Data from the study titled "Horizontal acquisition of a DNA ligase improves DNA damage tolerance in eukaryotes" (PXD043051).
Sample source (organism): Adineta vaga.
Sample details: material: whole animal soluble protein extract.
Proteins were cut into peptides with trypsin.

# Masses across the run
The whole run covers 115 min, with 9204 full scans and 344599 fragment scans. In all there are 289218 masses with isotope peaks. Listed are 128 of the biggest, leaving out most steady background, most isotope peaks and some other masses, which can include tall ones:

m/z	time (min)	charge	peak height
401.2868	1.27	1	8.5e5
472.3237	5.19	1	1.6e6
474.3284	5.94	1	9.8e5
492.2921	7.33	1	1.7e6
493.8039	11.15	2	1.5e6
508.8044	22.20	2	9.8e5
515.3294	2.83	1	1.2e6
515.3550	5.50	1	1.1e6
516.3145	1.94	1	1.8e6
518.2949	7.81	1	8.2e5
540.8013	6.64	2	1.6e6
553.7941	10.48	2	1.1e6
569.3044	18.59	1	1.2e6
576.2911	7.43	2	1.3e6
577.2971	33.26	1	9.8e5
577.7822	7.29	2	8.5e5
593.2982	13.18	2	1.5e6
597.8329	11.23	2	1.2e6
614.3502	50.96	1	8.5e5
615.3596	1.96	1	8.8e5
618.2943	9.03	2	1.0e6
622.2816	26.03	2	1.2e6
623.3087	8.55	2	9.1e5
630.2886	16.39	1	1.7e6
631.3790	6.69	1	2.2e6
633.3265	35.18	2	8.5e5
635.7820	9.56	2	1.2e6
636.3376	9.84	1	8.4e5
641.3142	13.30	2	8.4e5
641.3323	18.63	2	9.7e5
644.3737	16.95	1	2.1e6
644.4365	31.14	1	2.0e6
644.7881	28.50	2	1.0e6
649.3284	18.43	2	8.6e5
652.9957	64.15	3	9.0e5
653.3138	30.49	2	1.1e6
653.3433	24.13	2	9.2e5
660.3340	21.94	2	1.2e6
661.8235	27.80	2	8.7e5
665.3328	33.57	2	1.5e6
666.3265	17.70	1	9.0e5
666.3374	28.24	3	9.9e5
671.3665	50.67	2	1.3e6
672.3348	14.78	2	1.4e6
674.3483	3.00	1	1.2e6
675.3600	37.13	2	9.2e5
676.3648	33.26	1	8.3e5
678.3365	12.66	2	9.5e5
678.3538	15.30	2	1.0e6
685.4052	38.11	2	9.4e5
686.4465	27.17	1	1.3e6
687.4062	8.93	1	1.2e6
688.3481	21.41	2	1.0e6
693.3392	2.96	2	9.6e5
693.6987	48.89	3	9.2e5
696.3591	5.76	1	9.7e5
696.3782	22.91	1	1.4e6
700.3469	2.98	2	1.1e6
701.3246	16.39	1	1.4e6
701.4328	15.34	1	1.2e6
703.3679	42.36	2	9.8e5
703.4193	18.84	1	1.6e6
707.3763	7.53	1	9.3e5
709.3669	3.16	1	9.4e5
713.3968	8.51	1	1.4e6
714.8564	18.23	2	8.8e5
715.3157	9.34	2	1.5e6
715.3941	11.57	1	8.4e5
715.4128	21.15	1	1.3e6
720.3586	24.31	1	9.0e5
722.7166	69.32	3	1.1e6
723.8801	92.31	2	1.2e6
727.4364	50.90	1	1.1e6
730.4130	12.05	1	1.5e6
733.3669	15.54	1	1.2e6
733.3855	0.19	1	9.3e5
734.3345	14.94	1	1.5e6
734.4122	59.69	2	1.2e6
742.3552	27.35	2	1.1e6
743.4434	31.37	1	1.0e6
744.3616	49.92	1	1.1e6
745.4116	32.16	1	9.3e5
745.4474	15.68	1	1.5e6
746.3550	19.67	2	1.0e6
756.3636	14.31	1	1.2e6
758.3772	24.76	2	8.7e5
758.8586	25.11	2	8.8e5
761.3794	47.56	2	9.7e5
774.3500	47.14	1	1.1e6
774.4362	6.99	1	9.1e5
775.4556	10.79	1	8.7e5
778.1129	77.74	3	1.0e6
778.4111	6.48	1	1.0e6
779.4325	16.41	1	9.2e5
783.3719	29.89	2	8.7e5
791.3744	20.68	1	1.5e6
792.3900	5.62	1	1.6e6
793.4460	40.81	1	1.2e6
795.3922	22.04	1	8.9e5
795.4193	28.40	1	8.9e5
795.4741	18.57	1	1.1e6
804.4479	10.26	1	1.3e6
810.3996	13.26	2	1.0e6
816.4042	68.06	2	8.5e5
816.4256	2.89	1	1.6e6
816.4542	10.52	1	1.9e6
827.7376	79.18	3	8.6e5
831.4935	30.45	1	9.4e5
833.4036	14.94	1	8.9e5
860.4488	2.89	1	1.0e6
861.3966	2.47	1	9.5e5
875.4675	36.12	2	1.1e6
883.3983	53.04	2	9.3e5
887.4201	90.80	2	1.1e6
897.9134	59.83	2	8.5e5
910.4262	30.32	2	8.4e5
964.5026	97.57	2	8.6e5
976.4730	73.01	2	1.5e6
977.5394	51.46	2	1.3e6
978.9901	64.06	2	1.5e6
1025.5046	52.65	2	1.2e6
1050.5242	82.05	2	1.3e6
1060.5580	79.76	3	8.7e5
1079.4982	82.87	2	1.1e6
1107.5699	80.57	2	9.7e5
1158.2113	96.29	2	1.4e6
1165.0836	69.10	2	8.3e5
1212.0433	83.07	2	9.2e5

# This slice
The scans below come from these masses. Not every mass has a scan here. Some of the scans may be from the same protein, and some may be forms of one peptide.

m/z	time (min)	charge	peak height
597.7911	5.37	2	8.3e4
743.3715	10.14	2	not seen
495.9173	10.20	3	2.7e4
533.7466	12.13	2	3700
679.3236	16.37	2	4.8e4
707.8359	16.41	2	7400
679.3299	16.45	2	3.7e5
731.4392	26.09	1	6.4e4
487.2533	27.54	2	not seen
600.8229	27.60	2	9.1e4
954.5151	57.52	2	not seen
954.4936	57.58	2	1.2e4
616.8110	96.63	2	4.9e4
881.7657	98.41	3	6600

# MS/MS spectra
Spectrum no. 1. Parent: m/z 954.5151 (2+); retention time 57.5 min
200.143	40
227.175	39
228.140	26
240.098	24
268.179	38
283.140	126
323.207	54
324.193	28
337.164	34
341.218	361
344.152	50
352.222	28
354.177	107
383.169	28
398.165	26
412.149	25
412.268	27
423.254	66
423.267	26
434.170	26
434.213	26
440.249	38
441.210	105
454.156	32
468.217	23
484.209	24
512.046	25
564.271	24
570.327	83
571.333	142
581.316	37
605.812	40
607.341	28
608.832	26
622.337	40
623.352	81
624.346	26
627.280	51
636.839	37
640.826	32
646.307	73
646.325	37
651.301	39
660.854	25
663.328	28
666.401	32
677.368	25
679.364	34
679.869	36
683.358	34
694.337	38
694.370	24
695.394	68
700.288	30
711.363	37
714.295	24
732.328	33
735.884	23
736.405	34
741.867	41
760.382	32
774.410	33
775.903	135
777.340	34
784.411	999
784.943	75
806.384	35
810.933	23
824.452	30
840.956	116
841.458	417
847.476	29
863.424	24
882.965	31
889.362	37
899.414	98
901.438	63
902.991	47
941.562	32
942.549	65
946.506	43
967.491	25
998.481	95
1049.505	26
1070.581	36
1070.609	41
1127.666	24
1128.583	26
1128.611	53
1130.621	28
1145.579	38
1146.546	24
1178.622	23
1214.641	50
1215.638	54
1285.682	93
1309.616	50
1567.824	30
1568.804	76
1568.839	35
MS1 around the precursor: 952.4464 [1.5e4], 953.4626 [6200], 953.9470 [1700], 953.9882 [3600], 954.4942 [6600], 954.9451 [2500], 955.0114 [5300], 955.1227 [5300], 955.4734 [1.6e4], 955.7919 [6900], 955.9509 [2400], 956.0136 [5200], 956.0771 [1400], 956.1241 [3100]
ID: NLLPNAASGESK(cam)VFYLK (prob. 0.70)
From: 14-3-3 protein epsilon (EDS130_LOCUS19918, A0A815H153, Adineta ricciae), if the peptide is right
Peak identities: y14²⁺ 784.411, b3 341.218, y14-NH3²⁺ 775.903, int(PNA) 283.140, y15²⁺ 840.956, int(PNAA) 354.177, int(PNAAS) 441.210, y11 1285.682, y4 570.327, b6 623.352, y3 423.254, y10+i 1215.638, b3-H2O 323.207, y10 1214.641, a2 200.143, y8 1070.581, y14+i 1568.839, y7 941.562, y14 1567.824, b3-NH3 324.193, b10 967.491, b7-NH3 677.368, b13-H2O²⁺ 660.854, y13²⁺ 735.884

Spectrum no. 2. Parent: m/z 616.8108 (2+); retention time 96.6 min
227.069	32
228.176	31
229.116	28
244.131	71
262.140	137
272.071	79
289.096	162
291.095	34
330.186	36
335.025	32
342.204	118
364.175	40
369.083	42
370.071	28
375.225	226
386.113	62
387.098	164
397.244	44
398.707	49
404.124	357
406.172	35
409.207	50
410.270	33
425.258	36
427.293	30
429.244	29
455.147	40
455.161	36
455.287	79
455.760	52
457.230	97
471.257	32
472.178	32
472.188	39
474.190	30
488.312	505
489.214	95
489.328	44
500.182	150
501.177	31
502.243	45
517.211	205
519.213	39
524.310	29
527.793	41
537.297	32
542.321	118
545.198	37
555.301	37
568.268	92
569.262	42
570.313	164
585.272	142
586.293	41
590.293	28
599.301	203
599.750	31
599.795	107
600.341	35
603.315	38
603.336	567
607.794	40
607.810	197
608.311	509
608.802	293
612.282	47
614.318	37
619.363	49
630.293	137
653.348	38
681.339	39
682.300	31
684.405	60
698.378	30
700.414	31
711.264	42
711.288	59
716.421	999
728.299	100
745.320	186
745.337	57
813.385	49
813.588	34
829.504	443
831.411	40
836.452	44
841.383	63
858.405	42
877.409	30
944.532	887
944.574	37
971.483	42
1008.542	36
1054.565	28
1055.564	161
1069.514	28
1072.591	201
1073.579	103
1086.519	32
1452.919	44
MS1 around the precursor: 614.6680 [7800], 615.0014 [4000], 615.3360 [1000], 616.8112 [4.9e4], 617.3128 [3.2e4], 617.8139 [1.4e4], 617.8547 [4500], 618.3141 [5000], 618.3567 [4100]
ID: C(cam)QDILDLLDK (prob. 0.99)
From: 14-3-3 protein epsilon (EDS130_LOCUS19918, A0A815H153, Adineta ricciae)
Peak identities: y6 716.421, y8 944.532, y5 603.336, y4 488.312, y7 829.504, b3 404.124, y3 375.225, b4 517.211, y9 1072.591, p-H2O²⁺ 607.810, b6 745.320, b3-NH3 387.098, b2 289.096, y9-NH3 1055.564, b4-NH3 500.182, b5 630.293, y2 262.140, int(DIL) 342.204, b6-NH3 728.299, int(DILD) 457.230, a4 489.214, int(ILDL) 455.287, b2-NH3 272.071, y2-H2O 244.131, b7-NH3 841.383, b3-H2O 386.113, b5-H2O 612.282, b7 858.405, b8 971.483, y9-H2O²⁺ 527.793, b9 1086.519

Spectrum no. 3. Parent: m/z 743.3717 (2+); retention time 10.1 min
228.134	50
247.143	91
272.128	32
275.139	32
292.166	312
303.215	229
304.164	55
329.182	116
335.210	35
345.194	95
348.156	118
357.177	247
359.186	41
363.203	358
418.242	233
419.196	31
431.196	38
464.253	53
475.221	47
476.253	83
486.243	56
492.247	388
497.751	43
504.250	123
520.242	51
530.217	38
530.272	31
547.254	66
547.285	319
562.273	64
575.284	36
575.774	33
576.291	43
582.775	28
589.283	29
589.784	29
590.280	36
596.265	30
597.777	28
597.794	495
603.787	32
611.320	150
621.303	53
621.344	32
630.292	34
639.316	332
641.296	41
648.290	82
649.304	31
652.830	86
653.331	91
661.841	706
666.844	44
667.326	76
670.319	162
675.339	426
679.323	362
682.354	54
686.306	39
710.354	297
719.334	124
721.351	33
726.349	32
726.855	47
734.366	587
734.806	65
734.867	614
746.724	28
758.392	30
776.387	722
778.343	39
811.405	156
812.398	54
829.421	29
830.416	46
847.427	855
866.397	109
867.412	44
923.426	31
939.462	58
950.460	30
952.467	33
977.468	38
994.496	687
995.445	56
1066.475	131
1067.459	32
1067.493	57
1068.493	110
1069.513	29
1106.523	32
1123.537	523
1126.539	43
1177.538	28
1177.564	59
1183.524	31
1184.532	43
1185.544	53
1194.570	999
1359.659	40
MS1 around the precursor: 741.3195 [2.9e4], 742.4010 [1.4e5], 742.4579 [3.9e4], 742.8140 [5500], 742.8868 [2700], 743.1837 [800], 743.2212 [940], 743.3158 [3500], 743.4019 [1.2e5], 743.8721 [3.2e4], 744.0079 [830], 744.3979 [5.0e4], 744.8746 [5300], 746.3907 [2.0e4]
ID: YKAEFATQEDRK (prob. 0.99)
From: 14-3-3 protein epsilon (EDS130_LOCUS19918, A0A815H153, Adineta ricciae)
Peak identities: y10 1194.570, y7 847.427, y6 776.387, y11²⁺ 661.841, y8 994.496, p-NH3²⁺ 734.867, p-H2O²⁺ 734.366, y9 1123.537, y10²⁺ 597.794, y5 675.339, b4 492.247, b3 363.203, b5 639.316, y4 547.285, b2 292.166, b6 710.354, y3 418.242, y2 303.215, b11²⁺ 670.319, b7 811.405, a5 611.320, int(AEF) 348.156, int(KAE) 329.182, b9 1068.493, b3-H2O 345.194, y11-NH3²⁺ 653.331, y11-H2O²⁺ 652.830, int(KAEF) 476.253, y9²⁺ 562.273, b8 939.462, a6 682.354, b5-H2O 621.303, b10+2i 1185.544, a4 464.253, b4-NH3 475.221, b10+i 1184.532, y8²⁺ 497.751, y8-NH3 977.468, y10-NH3²⁺+2i 590.280, a3 335.210, b2-NH3 275.139, y9-NH3 1106.523, int(AEFA) 419.196, b10 1183.524, y10-NH3²⁺+i 589.784, y7-H2O 829.421, y10-NH3²⁺ 589.283, y10-NH3 1177.538

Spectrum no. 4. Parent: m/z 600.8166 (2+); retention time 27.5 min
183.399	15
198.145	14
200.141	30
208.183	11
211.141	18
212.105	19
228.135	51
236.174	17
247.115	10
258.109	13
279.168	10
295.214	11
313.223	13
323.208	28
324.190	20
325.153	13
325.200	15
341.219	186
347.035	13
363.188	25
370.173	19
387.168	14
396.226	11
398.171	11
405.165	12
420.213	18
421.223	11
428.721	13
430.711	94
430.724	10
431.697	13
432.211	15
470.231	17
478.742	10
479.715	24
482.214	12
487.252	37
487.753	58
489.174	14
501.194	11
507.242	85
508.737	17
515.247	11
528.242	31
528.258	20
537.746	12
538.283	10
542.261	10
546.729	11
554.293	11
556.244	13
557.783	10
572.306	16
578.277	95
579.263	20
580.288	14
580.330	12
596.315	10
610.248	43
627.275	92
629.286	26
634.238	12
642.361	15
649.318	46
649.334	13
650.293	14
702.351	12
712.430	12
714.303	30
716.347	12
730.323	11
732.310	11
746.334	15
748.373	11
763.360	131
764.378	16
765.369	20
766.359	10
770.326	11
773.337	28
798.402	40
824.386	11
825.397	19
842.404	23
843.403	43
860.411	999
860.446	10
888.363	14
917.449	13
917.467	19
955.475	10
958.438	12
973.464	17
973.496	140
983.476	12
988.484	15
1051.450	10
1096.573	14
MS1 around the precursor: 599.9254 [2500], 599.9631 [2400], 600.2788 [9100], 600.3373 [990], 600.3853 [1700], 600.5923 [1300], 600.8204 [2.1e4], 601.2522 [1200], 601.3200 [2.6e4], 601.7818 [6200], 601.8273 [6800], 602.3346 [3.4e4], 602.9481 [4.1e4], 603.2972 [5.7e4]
ID: NLLPNAASGESK (prob. 0.99)
From: 14-3-3 protein epsilon (EDS130_LOCUS19918, A0A815H153, Adineta ricciae)
Peak identities: y9 860.411, b3 341.219, y10 973.496, y8 763.360, y6 578.277, y9²⁺ 430.711, y5 507.242, b2 228.135, y7 649.318, y10²⁺ 487.252, a2 200.141, b3-H2O 323.208, y3 363.188, y9-H2O 842.404, b3-NH3 324.190, int(PN) 212.105, y4 420.213, y8-NH3 746.334, a3 313.223, int(LPNA) 396.226, y10-NH3²⁺ 478.742

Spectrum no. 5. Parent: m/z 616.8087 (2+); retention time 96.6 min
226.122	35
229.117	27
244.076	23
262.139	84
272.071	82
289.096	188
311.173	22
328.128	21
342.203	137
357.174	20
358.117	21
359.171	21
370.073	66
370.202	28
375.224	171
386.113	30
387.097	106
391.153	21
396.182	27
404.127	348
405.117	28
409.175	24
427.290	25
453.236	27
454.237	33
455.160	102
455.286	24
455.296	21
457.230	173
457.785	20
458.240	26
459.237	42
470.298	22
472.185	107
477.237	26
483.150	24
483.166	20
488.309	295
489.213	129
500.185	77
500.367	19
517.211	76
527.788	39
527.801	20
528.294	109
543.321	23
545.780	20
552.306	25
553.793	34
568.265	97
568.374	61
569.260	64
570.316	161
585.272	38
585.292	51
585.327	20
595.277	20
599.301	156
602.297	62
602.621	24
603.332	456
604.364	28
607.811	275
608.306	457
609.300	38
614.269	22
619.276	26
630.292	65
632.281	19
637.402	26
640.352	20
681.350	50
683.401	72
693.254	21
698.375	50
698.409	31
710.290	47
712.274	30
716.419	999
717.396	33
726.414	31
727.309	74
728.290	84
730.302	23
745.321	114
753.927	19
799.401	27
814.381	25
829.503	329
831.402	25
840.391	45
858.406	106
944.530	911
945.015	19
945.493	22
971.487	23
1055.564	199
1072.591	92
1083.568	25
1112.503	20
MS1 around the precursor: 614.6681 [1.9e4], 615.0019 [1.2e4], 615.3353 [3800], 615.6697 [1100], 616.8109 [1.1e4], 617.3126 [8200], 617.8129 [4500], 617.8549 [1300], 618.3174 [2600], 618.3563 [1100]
The same precursor as scan 2 and at about the same time. Shared peaks include scan 2's y2, y3, y4, y5, y6, y7, y8 and y9.
ID: C(cam)QDILDLLDK (prob. 0.90)
From: 14-3-3 protein epsilon (EDS130_LOCUS19918, A0A815H153, Adineta ricciae)
Peak identities: y6 716.419, y8 944.530, p-NH3²⁺ 608.306, y5 603.332, b3 404.127, y7 829.503, y4 488.309, p-H2O²⁺ 607.811, y9-NH3 1055.564, b2 289.096, int(DILD) 457.230, y3 375.224, int(DIL) 342.203, a4 489.213, b6 745.321, b3-NH3 387.097, b7 858.406, y9 1072.591, y2 262.139, b6-NH3 728.290, b2-NH3 272.071, b4-NH3 500.185, b4 517.211, b6-H2O 727.309, b5 630.292, a5 602.297, b7-H2O 840.391, y9-H2O²⁺ 527.788, y6-H2O 698.409, b3-H2O 386.113, int(DI) 229.117, int(ILDL) 455.286, b8 971.487, y4-H2O 470.298, int(QDI) 357.174, y5-H2O 585.327

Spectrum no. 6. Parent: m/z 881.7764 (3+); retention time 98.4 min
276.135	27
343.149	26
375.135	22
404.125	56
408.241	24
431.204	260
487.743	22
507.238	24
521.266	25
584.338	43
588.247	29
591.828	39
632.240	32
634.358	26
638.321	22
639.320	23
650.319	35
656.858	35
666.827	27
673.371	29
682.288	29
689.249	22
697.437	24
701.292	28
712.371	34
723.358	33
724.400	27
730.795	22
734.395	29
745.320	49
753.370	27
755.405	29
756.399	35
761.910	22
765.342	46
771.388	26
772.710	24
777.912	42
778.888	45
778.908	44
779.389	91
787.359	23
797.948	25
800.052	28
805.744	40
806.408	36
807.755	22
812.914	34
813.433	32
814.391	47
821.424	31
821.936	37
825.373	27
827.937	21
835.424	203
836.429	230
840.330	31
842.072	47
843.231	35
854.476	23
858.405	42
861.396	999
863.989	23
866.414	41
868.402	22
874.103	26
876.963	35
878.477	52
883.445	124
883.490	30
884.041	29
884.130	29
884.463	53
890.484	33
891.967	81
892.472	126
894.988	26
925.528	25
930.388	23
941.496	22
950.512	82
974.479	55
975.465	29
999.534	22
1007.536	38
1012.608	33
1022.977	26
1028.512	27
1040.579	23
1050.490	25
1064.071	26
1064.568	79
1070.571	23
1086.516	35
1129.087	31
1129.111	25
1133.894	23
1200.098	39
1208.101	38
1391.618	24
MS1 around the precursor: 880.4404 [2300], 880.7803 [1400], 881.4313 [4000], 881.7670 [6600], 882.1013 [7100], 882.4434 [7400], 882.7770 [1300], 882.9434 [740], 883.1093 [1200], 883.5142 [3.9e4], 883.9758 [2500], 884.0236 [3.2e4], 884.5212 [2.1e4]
ID: DIC(cam)QDILDLLDKNLLPN(deam)AASGESK (prob. 0.25)
From: 14-3-3 protein epsilon (EDS130_LOCUS19918, A0A815H153, Adineta ricciae), if the peptide is right
Peak identities: y9 861.396, y9²⁺ 431.204, b14²⁺ 835.424, b15²⁺+i 892.472, b15-NH3²⁺ 883.445, b15²⁺ 891.967, int(C(cam)QD) 404.125, y10 974.479, y17-H2O²⁺ 884.463, b6 745.320, b13²⁺ 778.888, b7 858.405, y22³⁺ 805.744, y22²⁺ 1208.101, b9 1086.516, b5 632.240, y20²⁺ 1064.071, y5 507.238, y10²⁺ 487.743, y18-NH3²⁺ 941.496

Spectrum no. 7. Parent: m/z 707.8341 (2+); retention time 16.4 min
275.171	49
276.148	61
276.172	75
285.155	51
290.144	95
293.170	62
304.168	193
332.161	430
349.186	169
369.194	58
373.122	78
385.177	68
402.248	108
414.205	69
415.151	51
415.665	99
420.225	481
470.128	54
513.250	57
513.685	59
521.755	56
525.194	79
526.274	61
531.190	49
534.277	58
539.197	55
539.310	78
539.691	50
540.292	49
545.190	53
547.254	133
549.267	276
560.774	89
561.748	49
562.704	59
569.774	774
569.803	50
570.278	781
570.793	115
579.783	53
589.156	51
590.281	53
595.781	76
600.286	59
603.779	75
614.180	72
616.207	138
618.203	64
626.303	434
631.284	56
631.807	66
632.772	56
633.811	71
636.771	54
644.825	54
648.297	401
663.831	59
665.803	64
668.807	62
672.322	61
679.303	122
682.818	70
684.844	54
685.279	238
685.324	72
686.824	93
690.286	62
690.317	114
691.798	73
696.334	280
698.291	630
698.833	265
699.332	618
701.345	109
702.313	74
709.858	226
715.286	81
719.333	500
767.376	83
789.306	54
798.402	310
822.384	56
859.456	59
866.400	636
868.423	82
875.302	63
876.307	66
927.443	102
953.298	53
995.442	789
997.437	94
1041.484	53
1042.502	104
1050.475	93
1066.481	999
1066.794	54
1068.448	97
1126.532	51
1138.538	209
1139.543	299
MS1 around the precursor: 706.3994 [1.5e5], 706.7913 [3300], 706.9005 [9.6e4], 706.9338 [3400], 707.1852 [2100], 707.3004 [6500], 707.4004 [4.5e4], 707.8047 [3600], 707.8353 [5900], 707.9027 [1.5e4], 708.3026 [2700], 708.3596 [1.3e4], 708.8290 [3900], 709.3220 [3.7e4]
ID: YK(cam)AEFATQEDR (prob. 0.75)
From: 14-3-3 protein epsilon (EDS130_LOCUS19918, A0A815H153, Adineta ricciae), if the peptide is right
Peak identities: y9 1066.481, y8 995.442, y7 866.400, y6 719.333, b3 420.225, y10²⁺ 626.303, b2-NH3 332.161, y5 648.297, b5 696.334, b4 549.267, p-H2O²⁺ 698.833, b2 349.186, y4 547.254, b5-NH3 679.303, y2 290.144, b6 767.376, b7 868.423, y6-NH3 702.313

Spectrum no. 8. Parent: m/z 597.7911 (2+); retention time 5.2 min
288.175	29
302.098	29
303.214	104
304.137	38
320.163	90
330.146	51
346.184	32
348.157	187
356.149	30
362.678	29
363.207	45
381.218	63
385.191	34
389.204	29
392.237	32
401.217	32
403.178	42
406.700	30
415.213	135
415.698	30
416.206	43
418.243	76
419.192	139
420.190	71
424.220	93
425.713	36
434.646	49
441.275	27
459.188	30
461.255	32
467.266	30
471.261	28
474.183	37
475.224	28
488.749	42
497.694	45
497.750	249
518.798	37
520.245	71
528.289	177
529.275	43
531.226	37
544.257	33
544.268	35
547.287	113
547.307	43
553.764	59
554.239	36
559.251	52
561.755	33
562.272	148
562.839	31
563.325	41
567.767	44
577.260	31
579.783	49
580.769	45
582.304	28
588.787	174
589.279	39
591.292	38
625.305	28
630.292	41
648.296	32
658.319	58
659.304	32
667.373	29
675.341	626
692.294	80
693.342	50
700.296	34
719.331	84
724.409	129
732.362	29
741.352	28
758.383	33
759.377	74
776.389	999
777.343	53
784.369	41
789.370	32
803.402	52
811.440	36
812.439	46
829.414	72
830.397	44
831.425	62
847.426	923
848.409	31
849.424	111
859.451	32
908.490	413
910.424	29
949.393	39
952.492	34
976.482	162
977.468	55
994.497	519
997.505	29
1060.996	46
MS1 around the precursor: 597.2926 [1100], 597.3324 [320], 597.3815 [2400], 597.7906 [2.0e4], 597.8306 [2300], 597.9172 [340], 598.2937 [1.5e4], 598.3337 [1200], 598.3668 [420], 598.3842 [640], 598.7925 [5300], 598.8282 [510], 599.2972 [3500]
Against scan 3, this peptide measures about 291.16 Da lighter. Recurring here: scan 3's y3, y4, y5, y6, y7, y8, y8²⁺ and y9²⁺. Shifted by that mass: that scan's b5 to 348.157 (b3 here), b6 to 419.192 (b4 here), b7 to 520.245 (b5 here), b8 to 648.296 (b6 here), b9 to 777.343 (b7 here).
ID: AEFATQEDRK (prob. 0.99)
From: 14-3-3 protein epsilon (EDS130_LOCUS19918, A0A815H153, Adineta ricciae)
Peak identities: y6 776.389, y7 847.426, y5 675.341, y8 994.497, y8²⁺ 497.750, b3 348.157, p-H2O²⁺ 588.787, y8-H2O 976.482, y9²⁺ 562.272, b4 419.192, y7-H2O²⁺ 415.213, y4 547.287, y2 303.214, y7²⁺ 424.220, a3 320.163, y3 418.243, y7-H2O 829.414, b5 520.245, y9-NH3²⁺ 553.764, y5-NH3 658.319, y8-NH3 977.468, b7 777.343, b3-H2O 330.146, y7-NH3 830.397, y4-H2O 529.275, y8-H2O²⁺ 488.749, b6-H2O 630.292, p-NH3²⁺ 589.279, int(TQED) 474.183, y6-H2O 758.383, y3-NH3 401.217, b6 648.296, y7-NH3²⁺ 415.698

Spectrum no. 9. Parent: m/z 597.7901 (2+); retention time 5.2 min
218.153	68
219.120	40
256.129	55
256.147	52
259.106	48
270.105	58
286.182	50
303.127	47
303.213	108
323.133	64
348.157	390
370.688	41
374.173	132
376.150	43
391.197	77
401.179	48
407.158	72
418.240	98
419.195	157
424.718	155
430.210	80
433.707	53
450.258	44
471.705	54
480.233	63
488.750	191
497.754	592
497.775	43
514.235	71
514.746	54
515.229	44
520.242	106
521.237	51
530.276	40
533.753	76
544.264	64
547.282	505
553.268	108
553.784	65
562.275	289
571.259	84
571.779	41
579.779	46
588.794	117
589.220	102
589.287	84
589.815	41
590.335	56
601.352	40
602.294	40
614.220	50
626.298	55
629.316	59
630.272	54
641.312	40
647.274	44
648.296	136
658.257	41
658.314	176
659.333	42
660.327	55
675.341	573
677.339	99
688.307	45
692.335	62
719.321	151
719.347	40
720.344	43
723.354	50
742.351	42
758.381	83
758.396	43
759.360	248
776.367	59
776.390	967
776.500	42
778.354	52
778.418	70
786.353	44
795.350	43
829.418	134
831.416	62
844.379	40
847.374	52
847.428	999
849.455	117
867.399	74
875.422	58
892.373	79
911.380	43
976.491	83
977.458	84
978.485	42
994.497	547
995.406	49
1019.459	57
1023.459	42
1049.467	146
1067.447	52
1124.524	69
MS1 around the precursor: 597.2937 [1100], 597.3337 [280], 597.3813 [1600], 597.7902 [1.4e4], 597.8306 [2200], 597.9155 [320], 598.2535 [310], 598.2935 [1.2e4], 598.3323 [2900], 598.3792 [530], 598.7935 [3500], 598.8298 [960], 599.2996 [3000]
Same precursor as scan 8 and at about the same time. The peaks in common include scan 8's y3, y4, y5, y6, y7, y8, y8²⁺ and y9²⁺.
ID: AEFATQEDRK (prob. 0.99)
From: 14-3-3 protein epsilon (EDS130_LOCUS19918, A0A815H153, Adineta ricciae)
Peak identities: y7 847.428, y6 776.390, y8²⁺ 497.754, y5 675.341, y8 994.497, y4 547.282, b3 348.157, y9²⁺ 562.275, y6-NH3 759.360, y8-H2O²⁺ 488.750, y5-NH3 658.314, b4 419.195, b6 648.296, y7-H2O 829.418, p-H2O²⁺ 588.794, y2 303.213, y9-H2O²⁺ 553.268, b5 520.242, y3 418.240, y8-NH3 977.458, p-NH3²⁺ 589.287, y6-H2O 758.381, y8-H2O 976.491, b8 892.373, a4 391.197, y2-NH3 286.182, b4-H2O 401.179

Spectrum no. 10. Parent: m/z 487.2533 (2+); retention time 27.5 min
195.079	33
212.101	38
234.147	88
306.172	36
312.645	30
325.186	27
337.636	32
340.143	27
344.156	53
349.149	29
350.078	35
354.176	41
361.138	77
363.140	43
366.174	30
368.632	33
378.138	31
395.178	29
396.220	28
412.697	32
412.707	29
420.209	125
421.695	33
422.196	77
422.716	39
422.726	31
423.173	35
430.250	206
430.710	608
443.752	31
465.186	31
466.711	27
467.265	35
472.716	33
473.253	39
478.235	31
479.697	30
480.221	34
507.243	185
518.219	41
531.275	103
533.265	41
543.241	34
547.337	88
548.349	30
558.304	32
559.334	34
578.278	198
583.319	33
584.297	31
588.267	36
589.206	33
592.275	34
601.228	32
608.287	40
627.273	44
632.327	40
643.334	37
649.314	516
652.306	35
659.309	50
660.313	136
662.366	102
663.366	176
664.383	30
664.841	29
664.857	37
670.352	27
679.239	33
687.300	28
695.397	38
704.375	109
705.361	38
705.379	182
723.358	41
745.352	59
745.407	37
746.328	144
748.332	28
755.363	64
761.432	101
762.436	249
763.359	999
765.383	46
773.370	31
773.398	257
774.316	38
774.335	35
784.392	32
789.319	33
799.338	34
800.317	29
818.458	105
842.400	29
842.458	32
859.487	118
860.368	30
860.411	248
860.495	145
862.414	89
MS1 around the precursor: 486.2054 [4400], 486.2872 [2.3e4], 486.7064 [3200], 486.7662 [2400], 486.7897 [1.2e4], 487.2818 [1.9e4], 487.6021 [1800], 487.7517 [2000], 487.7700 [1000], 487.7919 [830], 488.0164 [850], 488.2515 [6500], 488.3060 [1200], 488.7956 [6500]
Against scan 4, the neutral mass is about 227.13 Da lighter. The peaks in common include scan 4's y4, y5, y6, y7, y8, y9 and y9²⁺.
ID: LPNAASGESK (prob. 0.99)
From: 14-3-3 protein epsilon (EDS130_LOCUS19918, A0A815H153, Adineta ricciae)
Peak identities: y8 763.359, y9²⁺ 430.710, y7 649.314, y9 860.411, y6 578.278, y5 507.243, y8-NH3 746.328, y4 420.209, y2 234.147, y9-NH3²⁺ 422.196, int(SGES) 361.138, y8-H2O 745.352, int(NAAS) 344.156, int(PNAA) 354.176, int(PN) 212.101, b5 467.265, y9-H2O 842.400, b4 396.220, b3 325.186

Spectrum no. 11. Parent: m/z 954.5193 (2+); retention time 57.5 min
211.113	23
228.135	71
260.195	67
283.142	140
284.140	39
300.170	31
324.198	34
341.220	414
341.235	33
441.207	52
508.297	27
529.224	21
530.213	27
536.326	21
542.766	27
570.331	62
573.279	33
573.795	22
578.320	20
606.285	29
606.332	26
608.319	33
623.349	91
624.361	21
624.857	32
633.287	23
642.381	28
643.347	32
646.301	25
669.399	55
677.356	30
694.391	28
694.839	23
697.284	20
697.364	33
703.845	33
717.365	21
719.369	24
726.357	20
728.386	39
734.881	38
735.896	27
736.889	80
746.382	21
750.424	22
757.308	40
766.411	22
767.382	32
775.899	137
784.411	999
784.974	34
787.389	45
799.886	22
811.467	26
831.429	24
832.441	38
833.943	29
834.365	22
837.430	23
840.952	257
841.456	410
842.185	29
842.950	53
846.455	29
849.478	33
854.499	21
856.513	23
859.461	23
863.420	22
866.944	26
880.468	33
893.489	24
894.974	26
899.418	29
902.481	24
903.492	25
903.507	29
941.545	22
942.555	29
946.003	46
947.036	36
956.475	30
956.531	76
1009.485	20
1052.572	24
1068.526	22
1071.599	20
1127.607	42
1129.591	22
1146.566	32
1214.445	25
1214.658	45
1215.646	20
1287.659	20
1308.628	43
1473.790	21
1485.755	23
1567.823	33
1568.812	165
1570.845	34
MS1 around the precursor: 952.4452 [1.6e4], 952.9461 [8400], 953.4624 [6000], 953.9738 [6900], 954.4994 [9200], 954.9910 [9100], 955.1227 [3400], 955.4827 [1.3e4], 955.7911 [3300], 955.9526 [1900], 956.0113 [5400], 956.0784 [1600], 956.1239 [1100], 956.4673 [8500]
Against scan 4, the neutral mass is about 707.41 Da heavier. The peaks in common include scan 4's b2 and b3. Shifted by that mass, divided by the ion's charge: scan 4's y4 to 1127.607 (y9 here), y5 to 1214.658 (y10 here), y9 to 1567.823 (y14 here), y9²⁺ to 784.411 (y14²⁺ here), y10²⁺ to 840.952 (y15²⁺ here).
ID: NLLPNAASGESK(cam)VFYLK (prob. 0.85)
From: 14-3-3 protein epsilon (EDS130_LOCUS19918, A0A815H153, Adineta ricciae)
Peak identities: y14²⁺ 784.411, b3 341.220, y15²⁺+i 841.456, y15²⁺ 840.952, int(PNA) 283.142, y14-NH3²⁺ 775.899, b6 623.349, b2 228.135, y2 260.195, y4 570.331, y5 669.399, int(PNAAS) 441.207, p-NH3²⁺ 946.003, y10 1214.658, y9 1127.607, b14-NH3²⁺ 734.881, y15-NH3²⁺ 832.441, y14 1567.823, y11²⁺ 643.347, b7-NH3 677.356, b7 694.391, y13²⁺ 735.896, b6-NH3 606.332, y8-H2O 1052.572, b14 1485.755, y7 941.545, y6 854.499

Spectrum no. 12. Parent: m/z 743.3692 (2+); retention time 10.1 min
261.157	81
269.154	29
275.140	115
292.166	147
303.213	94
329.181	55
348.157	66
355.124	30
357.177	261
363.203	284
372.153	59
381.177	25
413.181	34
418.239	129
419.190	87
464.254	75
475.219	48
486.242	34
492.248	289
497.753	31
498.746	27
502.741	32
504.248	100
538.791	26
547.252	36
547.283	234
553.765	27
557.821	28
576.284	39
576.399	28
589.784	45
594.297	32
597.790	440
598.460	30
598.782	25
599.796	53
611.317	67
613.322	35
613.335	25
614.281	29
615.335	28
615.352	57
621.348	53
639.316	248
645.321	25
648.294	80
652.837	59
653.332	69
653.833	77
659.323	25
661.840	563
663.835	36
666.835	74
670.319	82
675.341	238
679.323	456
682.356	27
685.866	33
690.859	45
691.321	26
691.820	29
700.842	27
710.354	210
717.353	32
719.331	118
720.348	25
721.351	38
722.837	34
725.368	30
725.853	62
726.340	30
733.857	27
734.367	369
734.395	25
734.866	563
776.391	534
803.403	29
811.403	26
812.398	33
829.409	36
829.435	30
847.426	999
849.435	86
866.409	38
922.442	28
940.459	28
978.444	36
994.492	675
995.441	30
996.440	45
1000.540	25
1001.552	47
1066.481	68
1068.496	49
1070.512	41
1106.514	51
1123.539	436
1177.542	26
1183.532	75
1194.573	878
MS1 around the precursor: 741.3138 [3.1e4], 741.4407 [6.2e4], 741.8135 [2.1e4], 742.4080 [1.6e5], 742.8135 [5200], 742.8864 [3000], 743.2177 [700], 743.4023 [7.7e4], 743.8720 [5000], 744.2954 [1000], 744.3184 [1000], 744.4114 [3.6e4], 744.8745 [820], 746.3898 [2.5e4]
The same precursor as scan 3 and at about the same time. Recurring here: scan 3's y6, y7, y8, y8²⁺, y9, y10, y10²⁺ and y11²⁺.
ID: YKAEFATQEDRK (prob. 0.99)
From: 14-3-3 protein epsilon (EDS130_LOCUS19918, A0A815H153, Adineta ricciae)
Peak identities: y7 847.426, y10 1194.573, y8 994.492, y11²⁺ 661.840, p-NH3²⁺ 734.866, y6 776.391, y10²⁺ 597.790, y9 1123.539, p-H2O²⁺ 734.367, b4 492.248, b3 363.203, b5 639.316, y5 675.341, y4 547.283, b6 710.354, b2 292.166, y3 418.239, b2-NH3 275.140, y2 303.213, int(AEFA) 419.190, b11²⁺ 670.319, y11-NH3²⁺+i 653.833, b10 1183.532, a4 464.254, y11-NH3²⁺ 653.332, a5 611.317, int(AEF) 348.157, y11-H2O²⁺ 652.837, int(KAE) 329.181, y9-NH3 1106.514, b9 1068.496, b4-NH3 475.219, y7-H2O 829.409, y8²⁺ 497.753, b8-NH3 922.442, a6 682.356, y9-NH3²⁺ 553.765, y10-NH3 1177.542, b7 811.403

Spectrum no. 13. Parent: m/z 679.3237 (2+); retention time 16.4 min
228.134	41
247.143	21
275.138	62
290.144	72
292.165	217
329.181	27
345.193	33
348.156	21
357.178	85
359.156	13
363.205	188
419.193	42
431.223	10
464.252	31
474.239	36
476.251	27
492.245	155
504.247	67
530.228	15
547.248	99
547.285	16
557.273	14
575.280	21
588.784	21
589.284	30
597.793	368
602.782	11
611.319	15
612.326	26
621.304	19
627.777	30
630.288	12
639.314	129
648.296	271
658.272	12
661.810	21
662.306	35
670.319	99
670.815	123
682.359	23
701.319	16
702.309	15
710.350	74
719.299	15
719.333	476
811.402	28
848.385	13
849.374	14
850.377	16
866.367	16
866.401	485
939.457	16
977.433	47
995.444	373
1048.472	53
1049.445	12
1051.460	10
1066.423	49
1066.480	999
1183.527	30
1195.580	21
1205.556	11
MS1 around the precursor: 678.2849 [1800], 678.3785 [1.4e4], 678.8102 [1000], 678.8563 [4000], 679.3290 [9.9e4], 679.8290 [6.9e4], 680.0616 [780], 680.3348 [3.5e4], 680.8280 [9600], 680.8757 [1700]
Against scan 12, the neutral mass is about 128.09 Da lighter. The peaks in common include scan 12's b2, b3, b4, b5, b6, b7 and b10. Moved by the same mass: scan 12's y3 to 290.144 (y2 here), y4 to 419.193 (y3 here), y5 to 547.248 (y4 here), y6 to 648.296 (y5 here), y7 to 719.333 (y6 here).
ID: YKAEFATQEDR (prob. 0.99)
From: 14-3-3 protein epsilon (EDS130_LOCUS19918, A0A815H153, Adineta ricciae)
Peak identities: y9 1066.480, y7 866.401, y6 719.333, y8 995.444, y10²⁺ 597.793, y5 648.296, b2 292.165, b3 363.205, b4 492.245, b5 639.314, p-NH3²⁺ 670.815, y4 547.248, p-H2O²⁺ 670.319, b6 710.350, y2 290.144, b2-NH3 275.138, y9-H2O 1048.472, y8-H2O 977.433, y3 419.193, b4-H2O 474.239, b3-H2O 345.193, a4 464.252, y10-NH3²⁺ 589.284, b10 1183.527, b7 811.402, int(KAE) 329.181, int(KAEF) 476.251, a6 682.359, y10-H2O²⁺ 588.784, int(AEF) 348.156, b5-H2O 621.304, y6-H2O 701.319, b8 939.457, y7-NH3+i 850.377, a5 611.319, y6-NH3 702.309, y7-NH3 849.374, y7-H2O 848.385, int(TQE) 359.156, y9-NH3 1049.445, y5-H2O 630.288

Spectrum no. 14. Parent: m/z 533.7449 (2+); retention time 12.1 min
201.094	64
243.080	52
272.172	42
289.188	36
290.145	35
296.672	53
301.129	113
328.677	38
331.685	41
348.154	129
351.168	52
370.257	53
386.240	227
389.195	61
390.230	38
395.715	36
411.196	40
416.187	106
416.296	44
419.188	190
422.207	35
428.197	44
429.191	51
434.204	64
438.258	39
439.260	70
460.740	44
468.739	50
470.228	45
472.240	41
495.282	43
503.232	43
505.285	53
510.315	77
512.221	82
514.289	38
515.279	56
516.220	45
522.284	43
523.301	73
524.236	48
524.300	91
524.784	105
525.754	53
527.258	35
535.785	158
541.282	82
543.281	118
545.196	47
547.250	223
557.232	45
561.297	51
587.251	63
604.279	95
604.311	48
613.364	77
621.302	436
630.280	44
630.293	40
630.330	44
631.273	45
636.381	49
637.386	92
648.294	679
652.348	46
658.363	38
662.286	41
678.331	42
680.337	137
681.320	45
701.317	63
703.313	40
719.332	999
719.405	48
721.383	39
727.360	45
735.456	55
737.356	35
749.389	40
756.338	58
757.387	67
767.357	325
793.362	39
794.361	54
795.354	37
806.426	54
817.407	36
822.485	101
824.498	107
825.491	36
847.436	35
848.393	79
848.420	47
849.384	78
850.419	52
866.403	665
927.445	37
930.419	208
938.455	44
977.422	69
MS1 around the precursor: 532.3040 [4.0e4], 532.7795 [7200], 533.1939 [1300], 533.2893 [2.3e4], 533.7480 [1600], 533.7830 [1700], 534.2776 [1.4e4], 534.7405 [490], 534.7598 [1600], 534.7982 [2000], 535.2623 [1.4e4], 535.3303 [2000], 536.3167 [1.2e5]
Relative to scan 9, the neutral mass is about 128.09 Da lighter. The peaks in common include scan 9's b3, b4 and b6. Shifted by that mass: scan 9's y3 to 290.145 (y2 here), y5 to 547.250 (y4 here), y7 to 719.332 (y6 here), y8 to 866.403 (y7 here).
ID: AEFATQEDR (prob. 0.99)
From: 14-3-3 protein epsilon (EDS130_LOCUS19918, A0A815H153, Adineta ricciae)
Peak identities: y6 719.332, b6 648.294, y7 866.403, y4 547.250, b4 419.188, b3 348.154, y7-H2O 848.393, y7-NH3 849.384, y8-H2O 977.422, y6-H2O 701.317, y6-H2O²⁺ 351.168, b6-NH3 631.273, y5-H2O 630.280, b6-H2O 630.293, y2 290.145

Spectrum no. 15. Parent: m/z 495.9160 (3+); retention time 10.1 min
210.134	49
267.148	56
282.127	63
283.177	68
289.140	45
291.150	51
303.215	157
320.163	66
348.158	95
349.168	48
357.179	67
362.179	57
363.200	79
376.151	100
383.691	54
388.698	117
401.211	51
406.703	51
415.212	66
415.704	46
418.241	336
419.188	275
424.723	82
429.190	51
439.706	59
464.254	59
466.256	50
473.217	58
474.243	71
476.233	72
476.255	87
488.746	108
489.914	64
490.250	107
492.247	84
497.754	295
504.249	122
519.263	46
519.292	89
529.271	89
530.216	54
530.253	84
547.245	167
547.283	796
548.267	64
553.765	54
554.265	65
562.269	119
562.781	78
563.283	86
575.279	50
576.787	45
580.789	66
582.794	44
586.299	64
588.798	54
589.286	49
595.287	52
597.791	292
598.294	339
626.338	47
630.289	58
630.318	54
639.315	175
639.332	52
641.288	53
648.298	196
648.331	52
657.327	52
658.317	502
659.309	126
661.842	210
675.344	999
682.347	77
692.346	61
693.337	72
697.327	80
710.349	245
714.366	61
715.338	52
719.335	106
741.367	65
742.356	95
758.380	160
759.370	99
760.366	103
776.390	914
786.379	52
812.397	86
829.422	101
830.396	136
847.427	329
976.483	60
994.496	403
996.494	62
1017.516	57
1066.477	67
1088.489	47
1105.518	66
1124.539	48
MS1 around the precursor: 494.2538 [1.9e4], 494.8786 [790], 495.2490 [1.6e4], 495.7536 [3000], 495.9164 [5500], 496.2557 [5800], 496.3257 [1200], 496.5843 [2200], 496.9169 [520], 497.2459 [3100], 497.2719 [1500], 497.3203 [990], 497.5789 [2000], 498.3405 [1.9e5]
Same neutral mass as scan 12, in a different charge state and at about the same time. Recurring here: scan 12's y4, y5, y6, y7, y8, y8²⁺, y10²⁺ and y11²⁺.
ID: YKAEFATQEDRK (prob. 0.99)
From: 14-3-3 protein epsilon (EDS130_LOCUS19918, A0A815H153, Adineta ricciae)
Peak identities: y5 675.344, y6 776.390, y4 547.283, y5-NH3 658.317, y8 994.496, y10²⁺+i 598.294, y3 418.241, y7 847.427, y8²⁺ 497.754, y10²⁺ 597.791, b6 710.349, y11²⁺ 661.842, b5 639.315, y6-H2O 758.380, y2 303.215, y7-NH3 830.396, y9²⁺ 562.269, y6²⁺ 388.698, y8-H2O²⁺ 488.746, p-H2O³⁺+i 490.250, y7-H2O 829.422, y6-NH3 759.370, int(AEF) 348.158, y4-H2O 529.271, y4-NH3 530.253, b4 492.247, b3 363.200, b4-H2O 474.243, y7-H2O²⁺ 415.212, b5²⁺ 320.163, y9-H2O 1105.518, y9-NH3²⁺+i 554.265, p-H2O³⁺ 489.914, b6-H2O 692.346, y8-H2O 976.483, y9-NH3²⁺ 553.765, y5-H2O 657.327, y3-NH3 401.211, y10-NH3²⁺ 589.286, y7-NH3²⁺ 415.704

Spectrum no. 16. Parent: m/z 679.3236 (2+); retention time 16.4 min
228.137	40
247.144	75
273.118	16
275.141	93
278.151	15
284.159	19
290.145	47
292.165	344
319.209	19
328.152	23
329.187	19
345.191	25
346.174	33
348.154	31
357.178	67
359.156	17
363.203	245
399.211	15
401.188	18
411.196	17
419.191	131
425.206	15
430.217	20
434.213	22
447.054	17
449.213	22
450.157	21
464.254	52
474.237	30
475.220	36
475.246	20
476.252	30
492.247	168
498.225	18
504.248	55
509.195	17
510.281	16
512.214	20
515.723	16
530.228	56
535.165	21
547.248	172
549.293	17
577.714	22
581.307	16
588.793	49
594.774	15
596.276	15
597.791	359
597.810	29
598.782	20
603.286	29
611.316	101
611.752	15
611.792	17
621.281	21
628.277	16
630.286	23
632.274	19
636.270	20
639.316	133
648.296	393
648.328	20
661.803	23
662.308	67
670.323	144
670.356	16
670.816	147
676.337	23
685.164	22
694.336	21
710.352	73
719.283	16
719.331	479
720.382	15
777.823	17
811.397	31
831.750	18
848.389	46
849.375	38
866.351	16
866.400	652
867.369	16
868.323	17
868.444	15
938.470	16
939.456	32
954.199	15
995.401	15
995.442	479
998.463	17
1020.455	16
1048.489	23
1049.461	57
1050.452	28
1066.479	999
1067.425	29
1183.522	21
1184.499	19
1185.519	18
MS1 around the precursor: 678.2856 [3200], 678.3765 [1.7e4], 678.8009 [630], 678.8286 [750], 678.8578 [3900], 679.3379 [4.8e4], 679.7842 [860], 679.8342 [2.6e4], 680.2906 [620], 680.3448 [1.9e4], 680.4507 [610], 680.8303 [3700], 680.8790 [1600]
Same precursor as scan 13 and at about the same time. Shared peaks include that scan's y3, y4, y5, y6, y7, y8, y9 and y10²⁺.
ID: YKAEFATQEDR (prob. 0.99)
From: 14-3-3 protein epsilon (EDS130_LOCUS19918, A0A815H153, Adineta ricciae)
Peak identities: y9 1066.479, y7 866.400, y8 995.442, y6 719.331, y5 648.296, y10²⁺ 597.791, b2 292.165, b3 363.203, y4 547.248, b4 492.247, p-NH3²⁺ 670.816, p-H2O²⁺ 670.323, b5 639.316, y3 419.191, a5 611.316, b2-NH3 275.141, b6 710.352, y9-NH3 1049.461, y10-H2O²⁺ 588.793, y2 290.145, y7-H2O 848.389, y7-NH3 849.375, b4-NH3 475.220, b3-NH3 346.174, b8 939.456, b7 811.397, int(AEF) 348.154, int(KAEF) 476.252, b4-H2O 474.237, b3-H2O 345.191, y5-H2O 630.286, b10 1183.522, y8²⁺ 498.225, int(TQE) 359.156, y2-NH3 273.118

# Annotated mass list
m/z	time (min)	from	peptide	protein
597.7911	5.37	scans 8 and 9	AEFATQEDRK	14-3-3 protein epsilon (A0A815H153)
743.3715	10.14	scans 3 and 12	YKAEFATQEDRK	14-3-3 protein epsilon (A0A815H153)
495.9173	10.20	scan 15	YKAEFATQEDRK	14-3-3 protein epsilon (A0A815H153)
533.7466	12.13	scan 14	AEFATQEDR	14-3-3 protein epsilon (A0A815H153)
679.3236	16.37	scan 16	YKAEFATQEDR	14-3-3 protein epsilon (A0A815H153)
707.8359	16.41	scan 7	YK(cam)AEFATQEDR (uncertain)	14-3-3 protein epsilon (A0A815H153), if the peptide is right
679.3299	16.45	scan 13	YKAEFATQEDR	14-3-3 protein epsilon (A0A815H153)
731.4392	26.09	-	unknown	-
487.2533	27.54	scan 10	LPNAASGESK	14-3-3 protein epsilon (A0A815H153)
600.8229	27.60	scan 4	NLLPNAASGESK	14-3-3 protein epsilon (A0A815H153)
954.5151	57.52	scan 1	NLLPNAASGESK(cam)VFYLK (uncertain)	14-3-3 protein epsilon (A0A815H153), if the peptide is right
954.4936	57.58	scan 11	NLLPNAASGESK(cam)VFYLK	14-3-3 protein epsilon (A0A815H153)
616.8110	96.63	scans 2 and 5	C(cam)QDILDLLDK	14-3-3 protein epsilon (A0A815H153)
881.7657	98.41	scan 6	DIC(cam)QDILDLLDKNLLPN(deam)AASGESK (only a guess)	14-3-3 protein epsilon (A0A815H153), if the peptide is right

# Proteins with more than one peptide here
- Scans 2, 3, 4, 5, 8, 9, 10, 11, 12, 13, 14, 15 and 16: 8 peptides of 14-3-3 protein epsilon (EDS130_LOCUS19918, A0A815H153, Adineta ricciae). These scans cover residues 98-124 and 132-143 of its 255 residues. Scans 1, 6 and 7 may belong here too.